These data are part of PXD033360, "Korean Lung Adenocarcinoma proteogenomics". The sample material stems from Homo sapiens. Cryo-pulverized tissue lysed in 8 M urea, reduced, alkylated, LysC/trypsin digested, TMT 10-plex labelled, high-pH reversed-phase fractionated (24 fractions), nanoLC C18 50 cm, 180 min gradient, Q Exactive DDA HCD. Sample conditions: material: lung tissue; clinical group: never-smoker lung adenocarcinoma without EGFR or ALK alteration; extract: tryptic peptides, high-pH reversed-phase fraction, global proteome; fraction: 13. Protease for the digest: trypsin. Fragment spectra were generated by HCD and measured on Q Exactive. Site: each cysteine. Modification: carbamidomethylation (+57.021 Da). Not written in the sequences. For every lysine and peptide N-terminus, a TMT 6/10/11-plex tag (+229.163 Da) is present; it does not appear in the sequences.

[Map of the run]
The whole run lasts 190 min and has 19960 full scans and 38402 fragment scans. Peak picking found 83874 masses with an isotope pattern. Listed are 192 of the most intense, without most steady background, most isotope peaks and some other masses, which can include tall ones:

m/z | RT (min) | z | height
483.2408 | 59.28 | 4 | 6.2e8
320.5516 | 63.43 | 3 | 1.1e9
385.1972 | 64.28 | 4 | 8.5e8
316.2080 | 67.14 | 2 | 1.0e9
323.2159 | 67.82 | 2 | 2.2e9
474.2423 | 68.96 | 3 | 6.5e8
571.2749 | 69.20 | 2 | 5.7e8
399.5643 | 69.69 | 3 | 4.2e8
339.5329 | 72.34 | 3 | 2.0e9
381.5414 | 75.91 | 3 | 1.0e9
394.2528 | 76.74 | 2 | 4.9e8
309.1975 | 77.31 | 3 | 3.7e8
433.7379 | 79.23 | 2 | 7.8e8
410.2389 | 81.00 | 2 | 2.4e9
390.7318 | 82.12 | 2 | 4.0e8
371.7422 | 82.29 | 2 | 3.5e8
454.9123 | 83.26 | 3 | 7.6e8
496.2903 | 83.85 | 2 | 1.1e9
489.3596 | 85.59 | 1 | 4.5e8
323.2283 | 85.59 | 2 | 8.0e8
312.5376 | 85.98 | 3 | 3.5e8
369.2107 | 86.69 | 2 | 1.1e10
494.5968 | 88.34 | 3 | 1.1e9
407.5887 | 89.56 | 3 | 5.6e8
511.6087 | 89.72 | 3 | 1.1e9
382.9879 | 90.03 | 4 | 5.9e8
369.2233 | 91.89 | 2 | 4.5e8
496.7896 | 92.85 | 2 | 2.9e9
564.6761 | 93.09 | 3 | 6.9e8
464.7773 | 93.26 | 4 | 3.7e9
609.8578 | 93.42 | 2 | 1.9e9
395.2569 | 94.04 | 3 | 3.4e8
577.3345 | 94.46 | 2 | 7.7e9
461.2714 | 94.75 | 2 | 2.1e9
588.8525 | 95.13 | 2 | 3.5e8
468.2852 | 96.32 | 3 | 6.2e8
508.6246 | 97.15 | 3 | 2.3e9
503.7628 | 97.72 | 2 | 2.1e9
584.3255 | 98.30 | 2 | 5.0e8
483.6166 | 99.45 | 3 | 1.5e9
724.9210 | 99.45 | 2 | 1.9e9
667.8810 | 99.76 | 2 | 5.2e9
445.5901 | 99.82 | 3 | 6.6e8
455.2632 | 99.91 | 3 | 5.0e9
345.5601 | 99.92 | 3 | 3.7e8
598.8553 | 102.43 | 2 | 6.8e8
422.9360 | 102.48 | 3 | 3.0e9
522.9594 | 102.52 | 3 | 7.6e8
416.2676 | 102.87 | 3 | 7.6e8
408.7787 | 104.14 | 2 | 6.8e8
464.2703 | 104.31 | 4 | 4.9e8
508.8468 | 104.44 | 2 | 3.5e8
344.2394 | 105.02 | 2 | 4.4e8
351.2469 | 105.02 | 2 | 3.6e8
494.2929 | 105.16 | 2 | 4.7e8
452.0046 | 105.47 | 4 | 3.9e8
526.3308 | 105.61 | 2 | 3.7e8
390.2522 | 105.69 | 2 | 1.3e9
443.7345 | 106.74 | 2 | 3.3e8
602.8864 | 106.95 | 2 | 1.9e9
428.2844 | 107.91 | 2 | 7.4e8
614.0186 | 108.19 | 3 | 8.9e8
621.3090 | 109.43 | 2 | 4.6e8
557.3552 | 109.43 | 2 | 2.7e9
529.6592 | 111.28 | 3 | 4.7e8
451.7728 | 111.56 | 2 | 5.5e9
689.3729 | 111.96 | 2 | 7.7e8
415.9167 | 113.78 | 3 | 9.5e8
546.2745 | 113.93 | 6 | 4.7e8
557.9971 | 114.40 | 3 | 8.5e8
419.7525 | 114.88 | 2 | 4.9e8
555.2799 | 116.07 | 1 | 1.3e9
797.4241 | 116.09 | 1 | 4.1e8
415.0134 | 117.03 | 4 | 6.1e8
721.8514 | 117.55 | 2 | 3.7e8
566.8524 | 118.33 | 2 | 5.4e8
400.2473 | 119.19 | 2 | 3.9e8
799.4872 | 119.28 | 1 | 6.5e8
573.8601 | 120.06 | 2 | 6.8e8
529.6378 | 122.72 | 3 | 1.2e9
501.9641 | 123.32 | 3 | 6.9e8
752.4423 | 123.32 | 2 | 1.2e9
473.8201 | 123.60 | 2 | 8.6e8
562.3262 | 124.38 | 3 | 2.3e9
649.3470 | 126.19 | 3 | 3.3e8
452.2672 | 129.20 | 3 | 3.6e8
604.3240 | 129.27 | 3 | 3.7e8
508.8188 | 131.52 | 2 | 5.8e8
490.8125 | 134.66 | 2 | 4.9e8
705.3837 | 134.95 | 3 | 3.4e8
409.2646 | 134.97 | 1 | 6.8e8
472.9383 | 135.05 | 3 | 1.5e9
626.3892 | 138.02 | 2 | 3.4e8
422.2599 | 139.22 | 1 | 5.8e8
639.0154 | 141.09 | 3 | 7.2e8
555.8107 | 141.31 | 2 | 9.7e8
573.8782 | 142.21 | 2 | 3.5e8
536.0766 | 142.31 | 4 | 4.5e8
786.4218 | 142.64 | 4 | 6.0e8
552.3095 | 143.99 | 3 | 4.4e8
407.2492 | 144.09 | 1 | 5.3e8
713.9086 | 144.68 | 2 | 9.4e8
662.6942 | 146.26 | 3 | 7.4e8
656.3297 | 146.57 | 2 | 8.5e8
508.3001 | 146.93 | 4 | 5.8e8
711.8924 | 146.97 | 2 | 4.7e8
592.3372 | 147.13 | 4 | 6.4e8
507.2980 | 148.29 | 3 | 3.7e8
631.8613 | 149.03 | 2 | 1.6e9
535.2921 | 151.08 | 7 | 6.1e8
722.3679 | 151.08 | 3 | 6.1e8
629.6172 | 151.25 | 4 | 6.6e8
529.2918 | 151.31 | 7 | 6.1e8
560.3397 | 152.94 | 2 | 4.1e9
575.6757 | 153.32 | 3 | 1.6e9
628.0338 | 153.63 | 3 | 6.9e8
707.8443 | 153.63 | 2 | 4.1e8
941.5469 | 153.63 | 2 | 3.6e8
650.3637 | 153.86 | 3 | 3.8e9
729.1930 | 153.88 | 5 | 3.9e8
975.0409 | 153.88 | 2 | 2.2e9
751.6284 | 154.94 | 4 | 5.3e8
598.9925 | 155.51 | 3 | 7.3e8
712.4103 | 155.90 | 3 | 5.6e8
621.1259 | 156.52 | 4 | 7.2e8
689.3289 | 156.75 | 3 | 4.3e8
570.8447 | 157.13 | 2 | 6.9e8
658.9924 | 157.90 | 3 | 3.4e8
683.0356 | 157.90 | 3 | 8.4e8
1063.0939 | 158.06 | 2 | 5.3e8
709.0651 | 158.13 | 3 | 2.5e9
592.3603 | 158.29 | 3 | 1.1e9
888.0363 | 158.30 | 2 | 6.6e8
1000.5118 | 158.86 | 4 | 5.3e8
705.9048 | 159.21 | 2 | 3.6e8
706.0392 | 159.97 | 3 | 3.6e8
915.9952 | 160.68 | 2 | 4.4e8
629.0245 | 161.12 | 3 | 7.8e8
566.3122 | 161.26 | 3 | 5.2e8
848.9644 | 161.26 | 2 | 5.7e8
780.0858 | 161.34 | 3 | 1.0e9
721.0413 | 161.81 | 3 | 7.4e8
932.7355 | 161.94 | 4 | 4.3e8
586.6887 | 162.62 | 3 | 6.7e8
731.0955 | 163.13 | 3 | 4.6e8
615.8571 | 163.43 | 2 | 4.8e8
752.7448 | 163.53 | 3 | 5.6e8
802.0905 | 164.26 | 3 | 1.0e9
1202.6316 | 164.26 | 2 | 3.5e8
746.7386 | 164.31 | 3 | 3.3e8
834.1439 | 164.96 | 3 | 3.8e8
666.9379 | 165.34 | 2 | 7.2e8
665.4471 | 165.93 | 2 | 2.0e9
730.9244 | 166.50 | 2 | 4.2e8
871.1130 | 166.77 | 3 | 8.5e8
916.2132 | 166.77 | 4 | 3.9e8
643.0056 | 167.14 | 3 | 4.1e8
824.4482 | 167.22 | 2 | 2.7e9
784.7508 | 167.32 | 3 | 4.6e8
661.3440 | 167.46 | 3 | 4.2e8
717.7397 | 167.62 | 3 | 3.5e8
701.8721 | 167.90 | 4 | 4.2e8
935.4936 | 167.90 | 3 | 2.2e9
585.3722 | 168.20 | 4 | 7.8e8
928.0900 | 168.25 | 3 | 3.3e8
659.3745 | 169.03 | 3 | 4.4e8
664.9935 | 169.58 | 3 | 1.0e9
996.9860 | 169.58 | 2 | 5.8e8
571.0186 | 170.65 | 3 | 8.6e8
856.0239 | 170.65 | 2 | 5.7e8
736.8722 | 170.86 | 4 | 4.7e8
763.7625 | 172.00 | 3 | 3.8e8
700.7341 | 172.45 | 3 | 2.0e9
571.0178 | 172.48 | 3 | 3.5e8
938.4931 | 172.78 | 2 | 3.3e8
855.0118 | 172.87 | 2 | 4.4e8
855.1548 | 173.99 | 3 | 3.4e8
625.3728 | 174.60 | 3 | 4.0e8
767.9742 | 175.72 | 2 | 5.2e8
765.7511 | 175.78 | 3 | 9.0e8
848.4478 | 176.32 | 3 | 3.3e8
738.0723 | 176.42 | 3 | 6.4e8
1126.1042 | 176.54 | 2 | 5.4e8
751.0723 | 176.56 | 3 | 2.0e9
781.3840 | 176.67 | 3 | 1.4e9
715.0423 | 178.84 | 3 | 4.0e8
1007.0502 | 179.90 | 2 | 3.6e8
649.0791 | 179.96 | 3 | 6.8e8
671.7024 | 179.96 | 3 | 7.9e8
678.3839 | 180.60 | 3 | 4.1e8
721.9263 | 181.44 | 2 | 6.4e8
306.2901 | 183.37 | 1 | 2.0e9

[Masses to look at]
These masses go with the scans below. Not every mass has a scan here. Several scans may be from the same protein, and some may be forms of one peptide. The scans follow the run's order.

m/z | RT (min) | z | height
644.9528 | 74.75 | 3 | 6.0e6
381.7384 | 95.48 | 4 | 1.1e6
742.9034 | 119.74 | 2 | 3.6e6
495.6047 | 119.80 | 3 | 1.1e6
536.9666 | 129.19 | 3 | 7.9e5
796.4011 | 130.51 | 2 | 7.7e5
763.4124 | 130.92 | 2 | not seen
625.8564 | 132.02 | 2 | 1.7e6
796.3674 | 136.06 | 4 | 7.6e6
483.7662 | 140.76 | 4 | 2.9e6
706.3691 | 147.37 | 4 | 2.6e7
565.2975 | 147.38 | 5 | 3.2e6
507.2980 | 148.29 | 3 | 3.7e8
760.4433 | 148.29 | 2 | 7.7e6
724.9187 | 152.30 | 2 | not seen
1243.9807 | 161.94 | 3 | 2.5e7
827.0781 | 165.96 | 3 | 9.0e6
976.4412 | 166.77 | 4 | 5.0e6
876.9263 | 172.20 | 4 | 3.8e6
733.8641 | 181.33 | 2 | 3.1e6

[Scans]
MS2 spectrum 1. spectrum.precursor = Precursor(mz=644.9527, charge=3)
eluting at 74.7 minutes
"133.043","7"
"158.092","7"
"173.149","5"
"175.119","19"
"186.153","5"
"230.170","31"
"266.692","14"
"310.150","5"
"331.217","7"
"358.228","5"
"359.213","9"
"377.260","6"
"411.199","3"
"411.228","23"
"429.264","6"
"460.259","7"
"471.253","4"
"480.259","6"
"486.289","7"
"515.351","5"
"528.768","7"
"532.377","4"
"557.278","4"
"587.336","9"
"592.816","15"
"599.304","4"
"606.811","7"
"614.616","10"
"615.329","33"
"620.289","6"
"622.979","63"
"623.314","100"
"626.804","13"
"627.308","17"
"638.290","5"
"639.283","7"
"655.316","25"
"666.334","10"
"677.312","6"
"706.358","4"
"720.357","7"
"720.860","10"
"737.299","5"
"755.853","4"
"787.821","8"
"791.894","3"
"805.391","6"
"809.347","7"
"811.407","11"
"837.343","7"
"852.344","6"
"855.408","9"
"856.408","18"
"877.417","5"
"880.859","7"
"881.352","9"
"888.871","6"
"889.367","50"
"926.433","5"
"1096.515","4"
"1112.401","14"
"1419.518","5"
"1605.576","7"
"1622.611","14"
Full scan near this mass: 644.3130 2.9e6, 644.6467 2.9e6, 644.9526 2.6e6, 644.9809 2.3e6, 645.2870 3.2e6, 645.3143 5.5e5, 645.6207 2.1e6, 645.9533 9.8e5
Top candidate: ETCGCCDCEKR - confident
Peak labels: 175.119 (y1), 532.377 (y2), 266.692 (y2^2), 331.217 (y3^2), 411.228 (y4^2), 1096.515 (y6), 737.299 (y9^2), 787.821 (y10^2), 359.213 (b1), 460.259 (b2), 620.289 (b3), 677.312 (b4), 837.343 (b5), 1112.401 (b7), 158.092 (y1-NH3), 515.351 (y2-NH3), 809.347 (a5), 639.283 (prec-NH3^3), 133.043 (C(cam) immonium), 230.170 (intact tag)

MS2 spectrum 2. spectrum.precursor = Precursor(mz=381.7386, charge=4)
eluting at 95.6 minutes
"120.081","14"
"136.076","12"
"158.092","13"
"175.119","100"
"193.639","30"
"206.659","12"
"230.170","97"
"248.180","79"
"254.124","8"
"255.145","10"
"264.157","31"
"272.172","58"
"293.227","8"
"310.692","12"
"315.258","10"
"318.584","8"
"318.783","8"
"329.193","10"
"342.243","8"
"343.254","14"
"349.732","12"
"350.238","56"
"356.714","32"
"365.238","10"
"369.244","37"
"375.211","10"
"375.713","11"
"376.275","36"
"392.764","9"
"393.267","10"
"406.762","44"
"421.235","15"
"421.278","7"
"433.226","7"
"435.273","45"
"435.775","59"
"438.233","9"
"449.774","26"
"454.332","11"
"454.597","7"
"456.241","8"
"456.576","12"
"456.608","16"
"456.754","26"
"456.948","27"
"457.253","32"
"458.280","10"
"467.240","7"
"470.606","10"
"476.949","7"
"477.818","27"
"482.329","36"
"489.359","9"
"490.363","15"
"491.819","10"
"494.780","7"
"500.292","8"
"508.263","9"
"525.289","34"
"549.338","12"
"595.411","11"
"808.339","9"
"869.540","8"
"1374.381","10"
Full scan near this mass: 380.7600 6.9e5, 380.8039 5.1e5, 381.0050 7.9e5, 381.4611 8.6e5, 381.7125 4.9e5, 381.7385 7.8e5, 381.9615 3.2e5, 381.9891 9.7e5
Top candidate: RLLAEGINRPR - confident
Peak labels: 175.119 (y1), 272.172 (y2), 356.714 (y6^2), 421.235 (y7^2), 456.754 (y8^2), 193.639 (b1^2), 342.243 (b4^2), 406.762 (b5^2), 869.540 (b6), 435.273 (b6^2), 491.819 (b7^2), 158.092 (y1-NH3), 255.145 (y2-NH3), 525.289 (y4-NH3), 482.329 (b2-NH3), 595.411 (b3-NH3), 230.170 (intact tag)

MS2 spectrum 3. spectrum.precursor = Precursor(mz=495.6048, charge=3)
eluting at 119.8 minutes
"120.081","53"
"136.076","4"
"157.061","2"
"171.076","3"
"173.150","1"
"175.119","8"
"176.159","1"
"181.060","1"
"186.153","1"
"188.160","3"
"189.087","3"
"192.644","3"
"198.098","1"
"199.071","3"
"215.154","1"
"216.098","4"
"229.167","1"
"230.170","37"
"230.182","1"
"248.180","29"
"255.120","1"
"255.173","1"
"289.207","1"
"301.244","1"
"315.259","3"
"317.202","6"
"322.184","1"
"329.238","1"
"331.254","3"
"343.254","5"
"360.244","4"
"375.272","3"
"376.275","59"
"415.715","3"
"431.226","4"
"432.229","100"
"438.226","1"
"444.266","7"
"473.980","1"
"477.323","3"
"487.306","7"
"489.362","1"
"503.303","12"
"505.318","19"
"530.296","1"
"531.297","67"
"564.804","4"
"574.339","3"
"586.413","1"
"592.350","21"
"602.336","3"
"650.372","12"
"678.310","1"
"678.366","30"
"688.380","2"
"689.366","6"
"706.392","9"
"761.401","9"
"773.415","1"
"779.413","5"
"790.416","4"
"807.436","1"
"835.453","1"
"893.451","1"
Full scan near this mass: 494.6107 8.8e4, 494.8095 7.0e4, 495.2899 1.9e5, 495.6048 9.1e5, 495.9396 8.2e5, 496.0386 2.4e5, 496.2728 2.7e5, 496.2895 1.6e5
Top candidate: SDVFTNSEK - confident
Peak labels: 376.275 (y1), 505.318 (y2), 592.350 (y3), 706.392 (y4), 807.436 (y5), 317.202 (b1), 432.229 (b2), 531.297 (b3), 678.366 (b4), 779.413 (b5), 893.451 (b6), 487.306 (y2-H2O), 574.339 (y3-H2O), 688.380 (y4-H2O), 689.366 (y4-NH3), 790.416 (y5-NH3), 761.401 (b5-H2O), 289.207 (a1), 503.303 (a3), 650.372 (a4), 216.098 (int(TN)), 120.081 (F immonium), 230.170 (intact tag)

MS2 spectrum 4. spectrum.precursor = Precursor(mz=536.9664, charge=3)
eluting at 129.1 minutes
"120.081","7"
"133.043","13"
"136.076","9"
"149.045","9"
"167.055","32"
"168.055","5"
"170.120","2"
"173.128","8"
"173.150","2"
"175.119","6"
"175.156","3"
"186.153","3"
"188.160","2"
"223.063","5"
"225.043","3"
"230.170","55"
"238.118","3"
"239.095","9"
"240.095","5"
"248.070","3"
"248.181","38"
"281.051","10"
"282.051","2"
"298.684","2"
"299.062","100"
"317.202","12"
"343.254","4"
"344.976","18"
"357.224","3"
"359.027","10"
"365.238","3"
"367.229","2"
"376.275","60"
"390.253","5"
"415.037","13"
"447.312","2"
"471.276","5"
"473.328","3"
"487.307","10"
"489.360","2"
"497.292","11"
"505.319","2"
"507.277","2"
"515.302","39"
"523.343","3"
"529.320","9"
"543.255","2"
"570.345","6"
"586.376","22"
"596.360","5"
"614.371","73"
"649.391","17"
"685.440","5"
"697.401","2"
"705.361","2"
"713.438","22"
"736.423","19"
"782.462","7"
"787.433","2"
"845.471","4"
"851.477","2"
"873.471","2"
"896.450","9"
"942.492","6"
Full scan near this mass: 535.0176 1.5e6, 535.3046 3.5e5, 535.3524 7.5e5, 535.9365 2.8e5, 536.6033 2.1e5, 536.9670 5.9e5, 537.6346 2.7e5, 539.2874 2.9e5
Top candidate: SPTVVCSLCK - confident
Peak labels: 376.275 (y1), 649.391 (y3), 736.423 (y4), 896.450 (y5), 317.202 (b1), 515.302 (b3), 614.371 (b4), 713.438 (b5), 873.471 (b6), 497.292 (b3-H2O), 596.360 (b4-H2O), 942.492 (b7-H2O), 487.307 (a3), 586.376 (a4), 685.440 (a5), 845.471 (a6), 133.043 (C(cam) immonium), 230.170 (intact tag)

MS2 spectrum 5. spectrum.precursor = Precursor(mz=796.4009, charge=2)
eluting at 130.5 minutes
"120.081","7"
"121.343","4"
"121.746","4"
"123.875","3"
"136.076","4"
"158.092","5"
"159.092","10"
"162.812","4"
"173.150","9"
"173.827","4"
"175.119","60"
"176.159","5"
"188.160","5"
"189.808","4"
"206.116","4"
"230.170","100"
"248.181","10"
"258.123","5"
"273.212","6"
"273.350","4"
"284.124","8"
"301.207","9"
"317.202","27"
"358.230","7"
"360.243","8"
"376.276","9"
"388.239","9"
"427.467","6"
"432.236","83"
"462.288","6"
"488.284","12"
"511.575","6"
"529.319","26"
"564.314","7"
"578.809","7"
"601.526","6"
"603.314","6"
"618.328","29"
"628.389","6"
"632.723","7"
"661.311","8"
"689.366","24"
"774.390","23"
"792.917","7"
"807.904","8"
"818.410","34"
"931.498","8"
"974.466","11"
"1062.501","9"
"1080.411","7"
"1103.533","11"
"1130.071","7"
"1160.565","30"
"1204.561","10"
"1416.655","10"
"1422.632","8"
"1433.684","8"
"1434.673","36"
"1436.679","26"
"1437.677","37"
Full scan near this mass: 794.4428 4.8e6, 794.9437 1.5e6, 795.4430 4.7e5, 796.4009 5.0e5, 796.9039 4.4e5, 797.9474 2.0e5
Top candidate: SATEAELGGDAWR - confident
Peak labels: 175.119 (y1), 432.236 (y3), 661.311 (y6), 774.390 (y7), 974.466 (y9), 1204.561 (y11), 317.202 (b1), 388.239 (b2), 618.328 (b4), 689.366 (b5), 818.410 (b6), 931.498 (b7), 1160.565 (b10), 158.092 (y1-NH3), 360.243 (a2), 258.123 (int(AW)), 159.092 (W immonium), 230.170 (intact tag)

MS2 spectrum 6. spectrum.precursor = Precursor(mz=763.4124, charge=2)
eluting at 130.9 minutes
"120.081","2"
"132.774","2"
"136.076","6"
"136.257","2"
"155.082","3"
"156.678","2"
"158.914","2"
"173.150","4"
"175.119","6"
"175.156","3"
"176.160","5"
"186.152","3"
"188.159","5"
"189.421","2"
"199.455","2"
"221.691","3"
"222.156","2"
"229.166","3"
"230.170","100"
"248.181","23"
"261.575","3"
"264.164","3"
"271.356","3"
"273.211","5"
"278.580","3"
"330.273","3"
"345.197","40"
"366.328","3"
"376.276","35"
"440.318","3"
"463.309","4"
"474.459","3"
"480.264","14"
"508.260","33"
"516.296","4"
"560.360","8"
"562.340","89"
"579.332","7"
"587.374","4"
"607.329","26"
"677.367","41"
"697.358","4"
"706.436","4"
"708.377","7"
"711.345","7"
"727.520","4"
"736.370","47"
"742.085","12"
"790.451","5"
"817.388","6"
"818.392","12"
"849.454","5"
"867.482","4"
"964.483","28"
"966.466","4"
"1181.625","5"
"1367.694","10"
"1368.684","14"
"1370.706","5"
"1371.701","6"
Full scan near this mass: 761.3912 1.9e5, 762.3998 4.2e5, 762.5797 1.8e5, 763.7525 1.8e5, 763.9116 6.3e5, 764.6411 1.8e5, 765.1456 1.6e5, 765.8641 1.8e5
Top candidate: DYVEIN(deam)GEK - confident
Peak labels: 376.276 (y1), 562.340 (y3), 677.367 (y4), 790.451 (y5), 1181.625 (y8), 345.197 (b1), 508.260 (b2), 607.329 (b3), 736.370 (b4), 849.454 (b5), 964.483 (b6), 480.264 (a2), 579.332 (a3), 708.377 (a4), 136.076 (Y immonium), 230.170 (intact tag)

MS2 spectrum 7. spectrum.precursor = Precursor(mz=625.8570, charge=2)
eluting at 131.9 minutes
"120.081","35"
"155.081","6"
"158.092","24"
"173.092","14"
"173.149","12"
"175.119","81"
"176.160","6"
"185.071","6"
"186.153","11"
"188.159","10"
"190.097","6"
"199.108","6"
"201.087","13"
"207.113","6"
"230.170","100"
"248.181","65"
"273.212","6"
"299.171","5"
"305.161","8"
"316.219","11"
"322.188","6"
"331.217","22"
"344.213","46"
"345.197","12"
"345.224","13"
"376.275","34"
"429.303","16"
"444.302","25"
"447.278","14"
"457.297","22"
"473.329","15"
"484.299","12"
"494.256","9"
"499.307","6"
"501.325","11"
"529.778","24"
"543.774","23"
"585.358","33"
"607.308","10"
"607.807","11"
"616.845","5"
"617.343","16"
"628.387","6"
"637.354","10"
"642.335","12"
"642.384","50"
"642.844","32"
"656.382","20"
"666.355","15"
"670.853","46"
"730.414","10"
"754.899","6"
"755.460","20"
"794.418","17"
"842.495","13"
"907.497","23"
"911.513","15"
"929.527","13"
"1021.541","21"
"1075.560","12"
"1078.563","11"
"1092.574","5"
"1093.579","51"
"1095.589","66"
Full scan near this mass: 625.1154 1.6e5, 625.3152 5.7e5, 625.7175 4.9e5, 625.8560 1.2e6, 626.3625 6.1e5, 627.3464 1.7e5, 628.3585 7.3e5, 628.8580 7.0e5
Top candidate: NLQGISSFR - confident
Peak labels: 175.119 (y1), 322.188 (y2), 666.355 (y6), 794.418 (y7), 907.497 (y8), 344.213 (b1), 457.297 (b2), 585.358 (b3), 642.384 (b4), 755.460 (b5), 842.495 (b6), 929.527 (b7), 158.092 (y1-NH3), 305.161 (y2-NH3), 911.513 (b7-H2O), 316.219 (a1), 429.303 (a2), 616.845 (prec-H2O^2), 617.343 (prec-NH3^2), 299.171 (int(LQG)), 120.081 (F immonium), 230.170 (intact tag)

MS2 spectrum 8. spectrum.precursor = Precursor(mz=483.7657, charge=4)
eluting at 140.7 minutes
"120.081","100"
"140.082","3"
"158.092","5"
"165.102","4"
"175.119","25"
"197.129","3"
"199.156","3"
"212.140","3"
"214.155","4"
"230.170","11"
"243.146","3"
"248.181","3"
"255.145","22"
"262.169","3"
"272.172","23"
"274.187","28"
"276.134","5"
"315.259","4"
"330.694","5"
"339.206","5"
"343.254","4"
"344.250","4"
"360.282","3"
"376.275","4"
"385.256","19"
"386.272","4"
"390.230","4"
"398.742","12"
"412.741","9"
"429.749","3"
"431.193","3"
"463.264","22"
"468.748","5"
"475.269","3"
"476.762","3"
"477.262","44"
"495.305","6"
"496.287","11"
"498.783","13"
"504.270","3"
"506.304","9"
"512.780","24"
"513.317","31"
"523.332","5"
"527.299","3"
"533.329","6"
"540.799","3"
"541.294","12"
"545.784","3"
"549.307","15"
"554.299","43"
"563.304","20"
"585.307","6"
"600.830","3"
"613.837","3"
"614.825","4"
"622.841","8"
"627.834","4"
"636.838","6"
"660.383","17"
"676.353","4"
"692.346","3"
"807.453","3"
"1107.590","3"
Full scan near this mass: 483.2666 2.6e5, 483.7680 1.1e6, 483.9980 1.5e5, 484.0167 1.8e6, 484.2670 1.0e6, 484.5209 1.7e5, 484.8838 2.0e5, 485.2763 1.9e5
Top candidate: RHPGFEATFFQLPR - confident
Peak labels: 175.119 (y1), 272.172 (y2), 385.256 (y3), 513.317 (y4), 660.383 (y5), 330.694 (y5^2), 807.453 (y6), 386.272 (b1), 523.332 (b2), 262.169 (b2^2), 339.206 (b4^2), 412.741 (b5^2), 477.262 (b6^2), 512.780 (b7^2), 563.304 (b8^2), 636.838 (b9^2), 554.299 (b12^3), 158.092 (y1-NH3), 255.145 (y2-NH3), 495.305 (y4-H2O), 496.287 (y4-NH3), 545.784 (y9-H2O^2), 506.304 (b2-NH3), 468.748 (b6-NH3^2), 504.270 (b7-NH3^2), 1107.590 (b8-H2O), 627.834 (b9-H2O^2), 276.134 (int(FQ)), 431.193 (int(PGFE)), 120.081 (F immonium), 230.170 (intact tag)

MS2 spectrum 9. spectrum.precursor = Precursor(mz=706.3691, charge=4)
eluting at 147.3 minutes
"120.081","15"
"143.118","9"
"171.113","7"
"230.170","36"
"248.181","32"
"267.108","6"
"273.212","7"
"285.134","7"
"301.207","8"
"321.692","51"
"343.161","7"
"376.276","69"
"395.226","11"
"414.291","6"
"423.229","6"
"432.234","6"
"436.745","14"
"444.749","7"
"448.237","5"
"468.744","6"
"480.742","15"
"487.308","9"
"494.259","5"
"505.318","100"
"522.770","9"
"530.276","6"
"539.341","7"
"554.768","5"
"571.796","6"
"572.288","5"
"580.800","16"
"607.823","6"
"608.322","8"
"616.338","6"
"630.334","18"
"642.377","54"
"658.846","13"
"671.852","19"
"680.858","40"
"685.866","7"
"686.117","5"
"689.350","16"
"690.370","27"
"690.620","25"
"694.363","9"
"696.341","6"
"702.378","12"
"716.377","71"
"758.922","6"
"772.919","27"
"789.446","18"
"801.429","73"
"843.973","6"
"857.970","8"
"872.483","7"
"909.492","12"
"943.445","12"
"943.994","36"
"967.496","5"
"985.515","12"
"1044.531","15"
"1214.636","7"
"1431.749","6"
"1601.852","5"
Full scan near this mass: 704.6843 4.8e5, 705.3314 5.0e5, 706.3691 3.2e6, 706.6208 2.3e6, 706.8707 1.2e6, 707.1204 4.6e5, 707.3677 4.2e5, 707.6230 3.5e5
Top candidate: ALCDRDVTVTAIGIGDM(ox)FHEK - confident
Peak labels: 376.276 (y1), 505.318 (y2), 642.377 (y3), 321.692 (y3^2), 789.446 (y4), 395.226 (y4^2), 468.744 (y5^2), 554.768 (y7^2), 301.207 (b1), 414.291 (b2), 689.350 (b4), 423.229 (b5^2), 480.742 (b6^2), 530.276 (b7^2), 580.800 (b8^2), 630.334 (b9^2), 680.858 (b10^2), 1431.749 (b11), 716.377 (b11^2), 772.919 (b12^2), 1601.852 (b13), 801.429 (b13^2), 857.970 (b14^2), 943.994 (b16^2), 487.308 (y2-H2O), 872.483 (y5-CH4SO), 436.745 (y5-CH4SO^2), 1044.531 (y7-CH4SO), 522.770 (y7-CH4SO^2), 1214.636 (y9-CH4SO), 943.445 (b6-NH3), 571.796 (b8-H2O^2), 572.288 (b8-NH3^2), 671.852 (b10-H2O^2), 273.212 (a1), 690.370 (prec-CH4SO^4), 143.118 (int(IG-CO)), 171.113 (int(IG)), 267.108 (int(HE)), 285.134 (int(FH)), 343.161 (int(GIGD)), 120.081 (F immonium), 230.170 (intact tag), 690.620 (prec-CH4SO^4 13C)

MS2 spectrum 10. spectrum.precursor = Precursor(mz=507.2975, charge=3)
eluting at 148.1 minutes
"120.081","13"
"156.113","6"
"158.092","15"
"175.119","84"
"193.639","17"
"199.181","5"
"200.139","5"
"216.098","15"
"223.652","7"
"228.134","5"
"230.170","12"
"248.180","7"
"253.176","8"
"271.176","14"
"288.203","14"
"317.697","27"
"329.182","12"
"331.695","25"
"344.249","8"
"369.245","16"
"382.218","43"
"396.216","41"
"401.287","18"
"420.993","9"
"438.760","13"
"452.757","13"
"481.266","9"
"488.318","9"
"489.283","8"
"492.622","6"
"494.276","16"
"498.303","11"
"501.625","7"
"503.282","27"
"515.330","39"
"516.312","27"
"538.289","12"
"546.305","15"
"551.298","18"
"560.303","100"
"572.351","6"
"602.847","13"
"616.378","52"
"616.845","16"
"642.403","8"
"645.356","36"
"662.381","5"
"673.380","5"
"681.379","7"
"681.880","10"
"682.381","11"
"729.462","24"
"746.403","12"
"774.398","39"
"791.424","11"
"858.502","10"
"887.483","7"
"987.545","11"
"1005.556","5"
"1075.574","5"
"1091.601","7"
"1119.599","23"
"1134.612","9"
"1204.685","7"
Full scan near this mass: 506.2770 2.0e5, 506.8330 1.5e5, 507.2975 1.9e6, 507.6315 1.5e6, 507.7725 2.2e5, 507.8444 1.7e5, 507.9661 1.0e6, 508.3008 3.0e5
Top candidate: RFEELTNLIR - confident
Peak labels: 175.119 (y1), 288.203 (y2), 401.287 (y3), 515.330 (y4), 616.378 (y5), 729.462 (y6), 858.502 (y7), 987.545 (y8), 494.276 (y8^2), 1134.612 (y9), 193.639 (b1^2), 662.381 (b3), 331.695 (b3^2), 791.424 (b4), 396.216 (b4^2), 452.757 (b5^2), 1005.556 (b6), 503.282 (b6^2), 1119.599 (b7), 560.303 (b7^2), 616.845 (b8^2), 158.092 (y1-NH3), 271.176 (y2-NH3), 498.303 (y4-NH3), 516.312 (b2-NH3), 645.356 (b3-NH3), 774.398 (b4-NH3), 887.483 (b5-NH3), 551.298 (b7-H2O^2), 1091.601 (a7), 501.625 (prec-NH3^3), 200.139 (int(NL-CO)), 216.098 (int(TN)), 228.134 (int(NL)), 329.182 (int(LTN)), 120.081 (F immonium), 230.170 (intact tag)

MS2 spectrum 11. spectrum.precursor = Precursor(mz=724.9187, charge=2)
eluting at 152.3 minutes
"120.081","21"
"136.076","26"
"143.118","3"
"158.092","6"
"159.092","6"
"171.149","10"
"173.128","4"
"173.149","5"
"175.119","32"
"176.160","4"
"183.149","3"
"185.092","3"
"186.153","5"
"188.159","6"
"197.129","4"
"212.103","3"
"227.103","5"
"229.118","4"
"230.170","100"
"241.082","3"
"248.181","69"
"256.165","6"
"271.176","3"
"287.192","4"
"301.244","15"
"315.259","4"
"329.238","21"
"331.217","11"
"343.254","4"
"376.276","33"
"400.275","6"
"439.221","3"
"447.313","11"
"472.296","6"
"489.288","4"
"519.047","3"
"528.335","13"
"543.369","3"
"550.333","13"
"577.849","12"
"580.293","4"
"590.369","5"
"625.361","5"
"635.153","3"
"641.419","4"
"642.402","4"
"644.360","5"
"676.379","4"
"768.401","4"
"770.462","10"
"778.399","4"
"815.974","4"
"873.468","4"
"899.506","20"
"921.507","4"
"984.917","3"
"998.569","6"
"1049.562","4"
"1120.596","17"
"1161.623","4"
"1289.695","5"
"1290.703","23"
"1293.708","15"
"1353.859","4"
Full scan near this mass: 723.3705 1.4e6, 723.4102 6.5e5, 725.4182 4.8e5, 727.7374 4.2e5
Top candidate: VAQLEQ(deam)VYIR - confident
Peak labels: 175.119 (y1), 550.333 (y4), 921.507 (y7), 1049.562 (y8), 1120.596 (y9), 329.238 (b1), 400.275 (b2), 528.335 (b3), 641.419 (b4), 770.462 (b5), 899.506 (b6), 998.569 (b7), 1161.623 (b8), 158.092 (y1-NH3), 271.176 (y2-NH3), 301.244 (a1), 136.076 (Y immonium), 230.170 (intact tag)

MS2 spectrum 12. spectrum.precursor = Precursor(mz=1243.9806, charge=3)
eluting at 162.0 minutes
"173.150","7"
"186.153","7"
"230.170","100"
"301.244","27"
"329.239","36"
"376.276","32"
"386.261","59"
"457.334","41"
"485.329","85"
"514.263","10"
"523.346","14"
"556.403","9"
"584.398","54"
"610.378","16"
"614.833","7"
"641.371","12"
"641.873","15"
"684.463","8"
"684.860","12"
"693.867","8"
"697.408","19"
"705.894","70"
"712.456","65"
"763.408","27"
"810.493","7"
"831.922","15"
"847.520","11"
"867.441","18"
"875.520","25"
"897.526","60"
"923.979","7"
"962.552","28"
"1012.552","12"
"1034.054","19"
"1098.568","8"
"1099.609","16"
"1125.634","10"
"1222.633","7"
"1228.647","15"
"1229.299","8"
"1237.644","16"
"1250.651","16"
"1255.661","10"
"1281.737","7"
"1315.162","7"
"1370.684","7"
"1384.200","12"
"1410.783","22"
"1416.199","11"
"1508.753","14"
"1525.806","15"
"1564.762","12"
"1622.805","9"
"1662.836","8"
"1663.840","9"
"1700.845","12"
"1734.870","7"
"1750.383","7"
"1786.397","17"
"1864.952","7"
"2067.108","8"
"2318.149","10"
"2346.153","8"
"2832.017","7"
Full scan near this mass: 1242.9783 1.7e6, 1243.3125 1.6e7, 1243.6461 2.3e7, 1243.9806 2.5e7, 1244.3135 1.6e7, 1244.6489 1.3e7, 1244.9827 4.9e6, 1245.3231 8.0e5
Top candidate: VGVVQYSHEGTFEAIQLDDERIDSLSSFK as its M+2 isotope - confident
Peak labels: 376.276 (y1), 523.346 (y2), 610.378 (y3), 697.408 (y4), 810.493 (y5), 897.526 (y6), 1012.552 (y7), 1125.634 (y8), 1281.737 (y9), 641.371 (y9^2), 1410.783 (y10), 705.894 (y10^2), 1525.806 (y11), 763.408 (y11^2), 1250.651 (y20^2), 1315.162 (y21^2), 1508.753 (y24^2), 329.239 (b1), 386.261 (b2), 485.329 (b3), 584.398 (b4), 712.456 (b5), 875.520 (b6), 962.552 (b7), 1099.609 (b8), 1228.647 (b9), 614.833 (b9^2), 693.867 (b11^2), 1662.836 (b13), 831.922 (b13^2), 867.441 (b14^2), 923.979 (b15^2), 2318.149 (b19), 1416.199 (b23^2), 1864.952 (y14-NH3), 684.860 (b11-H2O^2), 301.244 (a1), 457.334 (a3), 556.403 (a4), 684.463 (a5), 847.520 (a6), 1237.644 (prec-NH3^3), 514.263 (int(DERI)), 230.170 (intact tag), 641.873 (y9^2 13C), 1663.840 (b13 13C)

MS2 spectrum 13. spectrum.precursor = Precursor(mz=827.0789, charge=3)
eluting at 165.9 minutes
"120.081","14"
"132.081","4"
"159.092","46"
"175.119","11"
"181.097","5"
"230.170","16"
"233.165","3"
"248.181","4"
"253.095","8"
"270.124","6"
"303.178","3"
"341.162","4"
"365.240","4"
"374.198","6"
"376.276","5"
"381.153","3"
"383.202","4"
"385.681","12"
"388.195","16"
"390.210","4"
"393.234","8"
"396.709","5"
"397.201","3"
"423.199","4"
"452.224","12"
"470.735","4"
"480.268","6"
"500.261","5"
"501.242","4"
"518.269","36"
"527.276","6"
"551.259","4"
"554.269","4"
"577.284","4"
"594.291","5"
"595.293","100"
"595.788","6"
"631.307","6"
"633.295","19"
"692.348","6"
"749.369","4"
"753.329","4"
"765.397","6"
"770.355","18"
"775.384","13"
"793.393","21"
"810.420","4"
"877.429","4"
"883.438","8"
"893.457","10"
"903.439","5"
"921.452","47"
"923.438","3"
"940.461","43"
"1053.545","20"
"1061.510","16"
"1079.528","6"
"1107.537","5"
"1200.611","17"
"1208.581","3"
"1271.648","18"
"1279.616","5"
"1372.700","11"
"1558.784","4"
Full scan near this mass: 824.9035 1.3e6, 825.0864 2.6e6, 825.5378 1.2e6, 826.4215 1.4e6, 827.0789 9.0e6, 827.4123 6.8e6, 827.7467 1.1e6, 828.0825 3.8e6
Top candidate: YSDPTQWTAFLGLHDQSQR - confident
Peak labels: 175.119 (y1), 303.178 (y2), 390.210 (y3), 518.269 (y4), 633.295 (y5), 770.355 (y6), 385.681 (y6^2), 883.438 (y7), 940.461 (y8), 470.735 (y8^2), 1053.545 (y9), 527.276 (y9^2), 1200.611 (y10), 1271.648 (y11), 1372.700 (y12), 1558.784 (y13), 393.234 (b1), 480.268 (b2), 595.293 (b3), 692.348 (b4), 793.393 (b5), 921.452 (b6), 1107.537 (b7), 1208.581 (b8), 1279.616 (b9), 500.261 (y4-H2O), 501.242 (y4-NH3), 753.329 (y6-NH3), 923.438 (y8-NH3), 577.284 (b3-H2O), 775.384 (b5-H2O), 903.439 (b6-H2O), 365.240 (a1), 765.397 (a5), 893.457 (a6), 253.095 (int(HD)), 381.153 (int(HDQ)), 423.199 (int(GLHD)), 120.081 (F immonium), 159.092 (W immonium), 230.170 (intact tag)

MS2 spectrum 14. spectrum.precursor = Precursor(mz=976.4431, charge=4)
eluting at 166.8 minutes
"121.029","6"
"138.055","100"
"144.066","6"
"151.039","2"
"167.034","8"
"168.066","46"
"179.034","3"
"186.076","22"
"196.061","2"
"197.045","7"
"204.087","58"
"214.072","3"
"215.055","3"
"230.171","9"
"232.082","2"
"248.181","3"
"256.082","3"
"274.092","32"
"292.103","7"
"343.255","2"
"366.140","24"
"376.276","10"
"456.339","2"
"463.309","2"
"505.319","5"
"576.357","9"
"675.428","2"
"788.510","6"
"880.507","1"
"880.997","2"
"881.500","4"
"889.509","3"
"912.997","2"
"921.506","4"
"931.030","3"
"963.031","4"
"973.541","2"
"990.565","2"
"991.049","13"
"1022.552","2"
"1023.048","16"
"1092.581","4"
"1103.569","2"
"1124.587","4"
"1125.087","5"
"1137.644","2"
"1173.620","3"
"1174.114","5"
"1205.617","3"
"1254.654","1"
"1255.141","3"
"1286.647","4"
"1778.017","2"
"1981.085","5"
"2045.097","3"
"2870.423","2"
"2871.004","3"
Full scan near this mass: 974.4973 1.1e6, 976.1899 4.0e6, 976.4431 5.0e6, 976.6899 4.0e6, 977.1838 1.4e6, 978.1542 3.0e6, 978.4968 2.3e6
Top candidate: NM(ox)TLFSDLVAEK, glycosylated (about 2061 Da of glycan, composition uncertain) - probable
Peak labels: 376.276 (y1), 505.319 (y2), 576.357 (y3), 675.428 (y4), 788.510 (y5), 990.565 (y7), 1137.644 (y8), 973.541 (y7-NH3), 138.055 (oxonium HexNAc fragment), 144.066 (oxonium HexNAc fragment), 168.066 (oxonium HexNAc-2H2O), 186.076 (oxonium HexNAc-H2O), 204.087 (oxonium HexNAc), 366.140 (oxonium HexHexNAc), 921.506 (Y0^2), 1023.048 (Y1^2), 1124.587 (Y2^2), 1205.617 (Y3^2), 1286.647 (Y4^2), 2045.097 (Y1), 230.171 (intact tag), 1125.087 (Y2^2 13C)

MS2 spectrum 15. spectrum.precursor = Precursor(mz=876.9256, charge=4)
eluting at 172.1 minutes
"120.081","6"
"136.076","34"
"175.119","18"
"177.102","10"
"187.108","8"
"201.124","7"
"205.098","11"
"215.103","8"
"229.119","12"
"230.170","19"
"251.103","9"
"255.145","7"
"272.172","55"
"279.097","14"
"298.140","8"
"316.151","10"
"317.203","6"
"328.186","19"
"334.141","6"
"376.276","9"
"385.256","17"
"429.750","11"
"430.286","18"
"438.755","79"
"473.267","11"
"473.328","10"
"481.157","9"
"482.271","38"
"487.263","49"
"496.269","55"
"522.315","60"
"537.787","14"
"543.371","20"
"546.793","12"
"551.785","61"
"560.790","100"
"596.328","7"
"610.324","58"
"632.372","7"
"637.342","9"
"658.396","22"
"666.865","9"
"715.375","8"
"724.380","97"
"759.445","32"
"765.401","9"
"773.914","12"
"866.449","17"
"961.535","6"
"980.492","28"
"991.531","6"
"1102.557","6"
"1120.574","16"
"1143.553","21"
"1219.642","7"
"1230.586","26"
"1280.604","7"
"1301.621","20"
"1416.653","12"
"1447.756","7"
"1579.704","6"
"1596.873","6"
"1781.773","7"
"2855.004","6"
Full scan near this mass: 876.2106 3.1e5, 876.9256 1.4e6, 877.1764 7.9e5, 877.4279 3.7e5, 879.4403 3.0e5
Top candidate: SLIDM(ox)YSEVLDVLSDYDASYNTQDHLPR - confident
Peak labels: 175.119 (y1), 272.172 (y2), 385.256 (y3), 522.315 (y4), 637.342 (y5), 765.401 (y6), 866.449 (y7), 980.492 (y8), 1143.553 (y9), 1230.586 (y10), 1301.621 (y11), 1416.653 (y12), 1579.704 (y13), 1781.773 (y15), 317.203 (b1), 430.286 (b2), 543.371 (b3), 658.396 (b4), 255.145 (y2-NH3), 991.531 (b7-CH4SO), 1120.574 (b8-CH4SO), 1219.642 (b9-CH4SO), 1447.756 (b11-CH4SO), 298.140 (int(SEV-H2O)), 316.151 (int(SEV)), 328.186 (int(VLD)), 481.157 (int(SDYD)), 136.076 (Y immonium), 230.170 (intact tag)

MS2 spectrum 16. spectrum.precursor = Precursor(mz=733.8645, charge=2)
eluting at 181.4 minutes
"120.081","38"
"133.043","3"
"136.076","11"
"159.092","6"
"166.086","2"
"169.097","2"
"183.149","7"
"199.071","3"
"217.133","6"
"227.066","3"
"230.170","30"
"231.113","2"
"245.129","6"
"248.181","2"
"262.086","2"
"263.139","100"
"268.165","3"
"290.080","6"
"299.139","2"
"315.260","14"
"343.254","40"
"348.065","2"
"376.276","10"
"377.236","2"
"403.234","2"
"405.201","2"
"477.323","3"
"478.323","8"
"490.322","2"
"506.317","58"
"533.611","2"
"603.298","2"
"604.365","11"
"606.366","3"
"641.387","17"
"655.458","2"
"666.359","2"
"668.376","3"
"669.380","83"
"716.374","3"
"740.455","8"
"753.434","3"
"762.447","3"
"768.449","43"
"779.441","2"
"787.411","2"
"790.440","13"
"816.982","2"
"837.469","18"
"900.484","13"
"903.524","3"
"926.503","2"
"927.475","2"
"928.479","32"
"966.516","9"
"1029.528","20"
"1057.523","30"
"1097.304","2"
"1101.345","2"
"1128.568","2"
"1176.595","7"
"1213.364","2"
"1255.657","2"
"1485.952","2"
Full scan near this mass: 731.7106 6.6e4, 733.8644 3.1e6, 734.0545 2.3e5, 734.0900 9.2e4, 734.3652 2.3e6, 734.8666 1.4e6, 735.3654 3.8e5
Top candidate: LYYVCEFPF - confident
Peak labels: 166.086 (y1), 263.139 (y2), 343.254 (b1), 506.317 (b2), 669.380 (b3), 768.449 (b4), 928.479 (b5), 1057.523 (b6), 245.129 (y2-H2O), 315.260 (a1), 478.323 (a2), 641.387 (a3), 740.455 (a4), 900.484 (a5), 1029.528 (a6), 262.086 (int(CE-CO)), 290.080 (int(CE)), 120.081 (F immonium), 133.043 (C(cam) immonium), 136.076 (Y immonium), 230.170 (intact tag)

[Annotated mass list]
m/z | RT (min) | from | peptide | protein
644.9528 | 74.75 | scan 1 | ETCGCCDCEKR | COL6A2
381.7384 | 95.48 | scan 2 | RLLAEGINRPR | TOP3B
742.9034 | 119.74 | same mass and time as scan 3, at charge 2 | SDVFTNSEK | EXOC5
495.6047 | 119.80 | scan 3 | SDVFTNSEK | EXOC5
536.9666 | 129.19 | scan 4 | SPTVVCSLCK | TUT7
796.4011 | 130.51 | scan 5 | SATEAELGGDAWR | TOP3B
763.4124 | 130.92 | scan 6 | DYVEIN(deam)GEK | ST14
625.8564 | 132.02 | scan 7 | NLQGISSFR | COL6A2
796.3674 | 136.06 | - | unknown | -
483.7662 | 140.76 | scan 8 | RHPGFEATFFQLPR | ST14
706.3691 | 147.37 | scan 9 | ALCDRDVTVTAIGIGDM(ox)FHEK | COL6A2
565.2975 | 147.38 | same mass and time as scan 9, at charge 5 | ALCDRDVTVTAIGIGDM(ox)FHEK | COL6A2
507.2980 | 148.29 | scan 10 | RFEELTNLIR | EIF3CL (or a close relative)
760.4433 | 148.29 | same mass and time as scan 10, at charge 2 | RFEELTNLIR | EIF3CL (or a close relative)
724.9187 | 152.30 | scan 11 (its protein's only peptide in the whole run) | VAQLEQ(deam)VYIR | SNRPD3 (rests on one peptide)
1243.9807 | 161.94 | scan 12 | VGVVQYSHEGTFEAIQLDDERIDSLSSFK as its M+2 isotope | COL6A2
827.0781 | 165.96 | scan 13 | YSDPTQWTAFLGLHDQSQR | ST14
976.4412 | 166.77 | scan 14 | NM(ox)TLFSDLVAEK carrying about 2061 Da of N-glycan of unsettled composition | COL6A2
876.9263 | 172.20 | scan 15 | SLIDM(ox)YSEVLDVLSDYDASYNTQDHLPR | OPA1
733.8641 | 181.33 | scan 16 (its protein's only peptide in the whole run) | LYYVCEFPF | CLEC11A (rests on one peptide)

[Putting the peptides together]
- Scans 1, 7, 9, 12 and 14: 5 peptides of Collagen alpha-2(VI) chain (COL6A2, P12110). These scans cover residues 121-129, 600-610, 660-688, 746-766 and 785-796 of its 1019 residues.
- Scans 2 and 5: 2 peptides of DNA topoisomerase 3-beta-1 (TOP3B, O95985). These scans cover residues 369-379 and 395-407 of its 862 residues.
- Scans 6, 8 and 13: 3 peptides of Suppressor of tumorigenicity 14 protein (ST14, Q9Y5Y6). These scans cover residues 323-336, 400-408 and 666-684 of its 855 residues.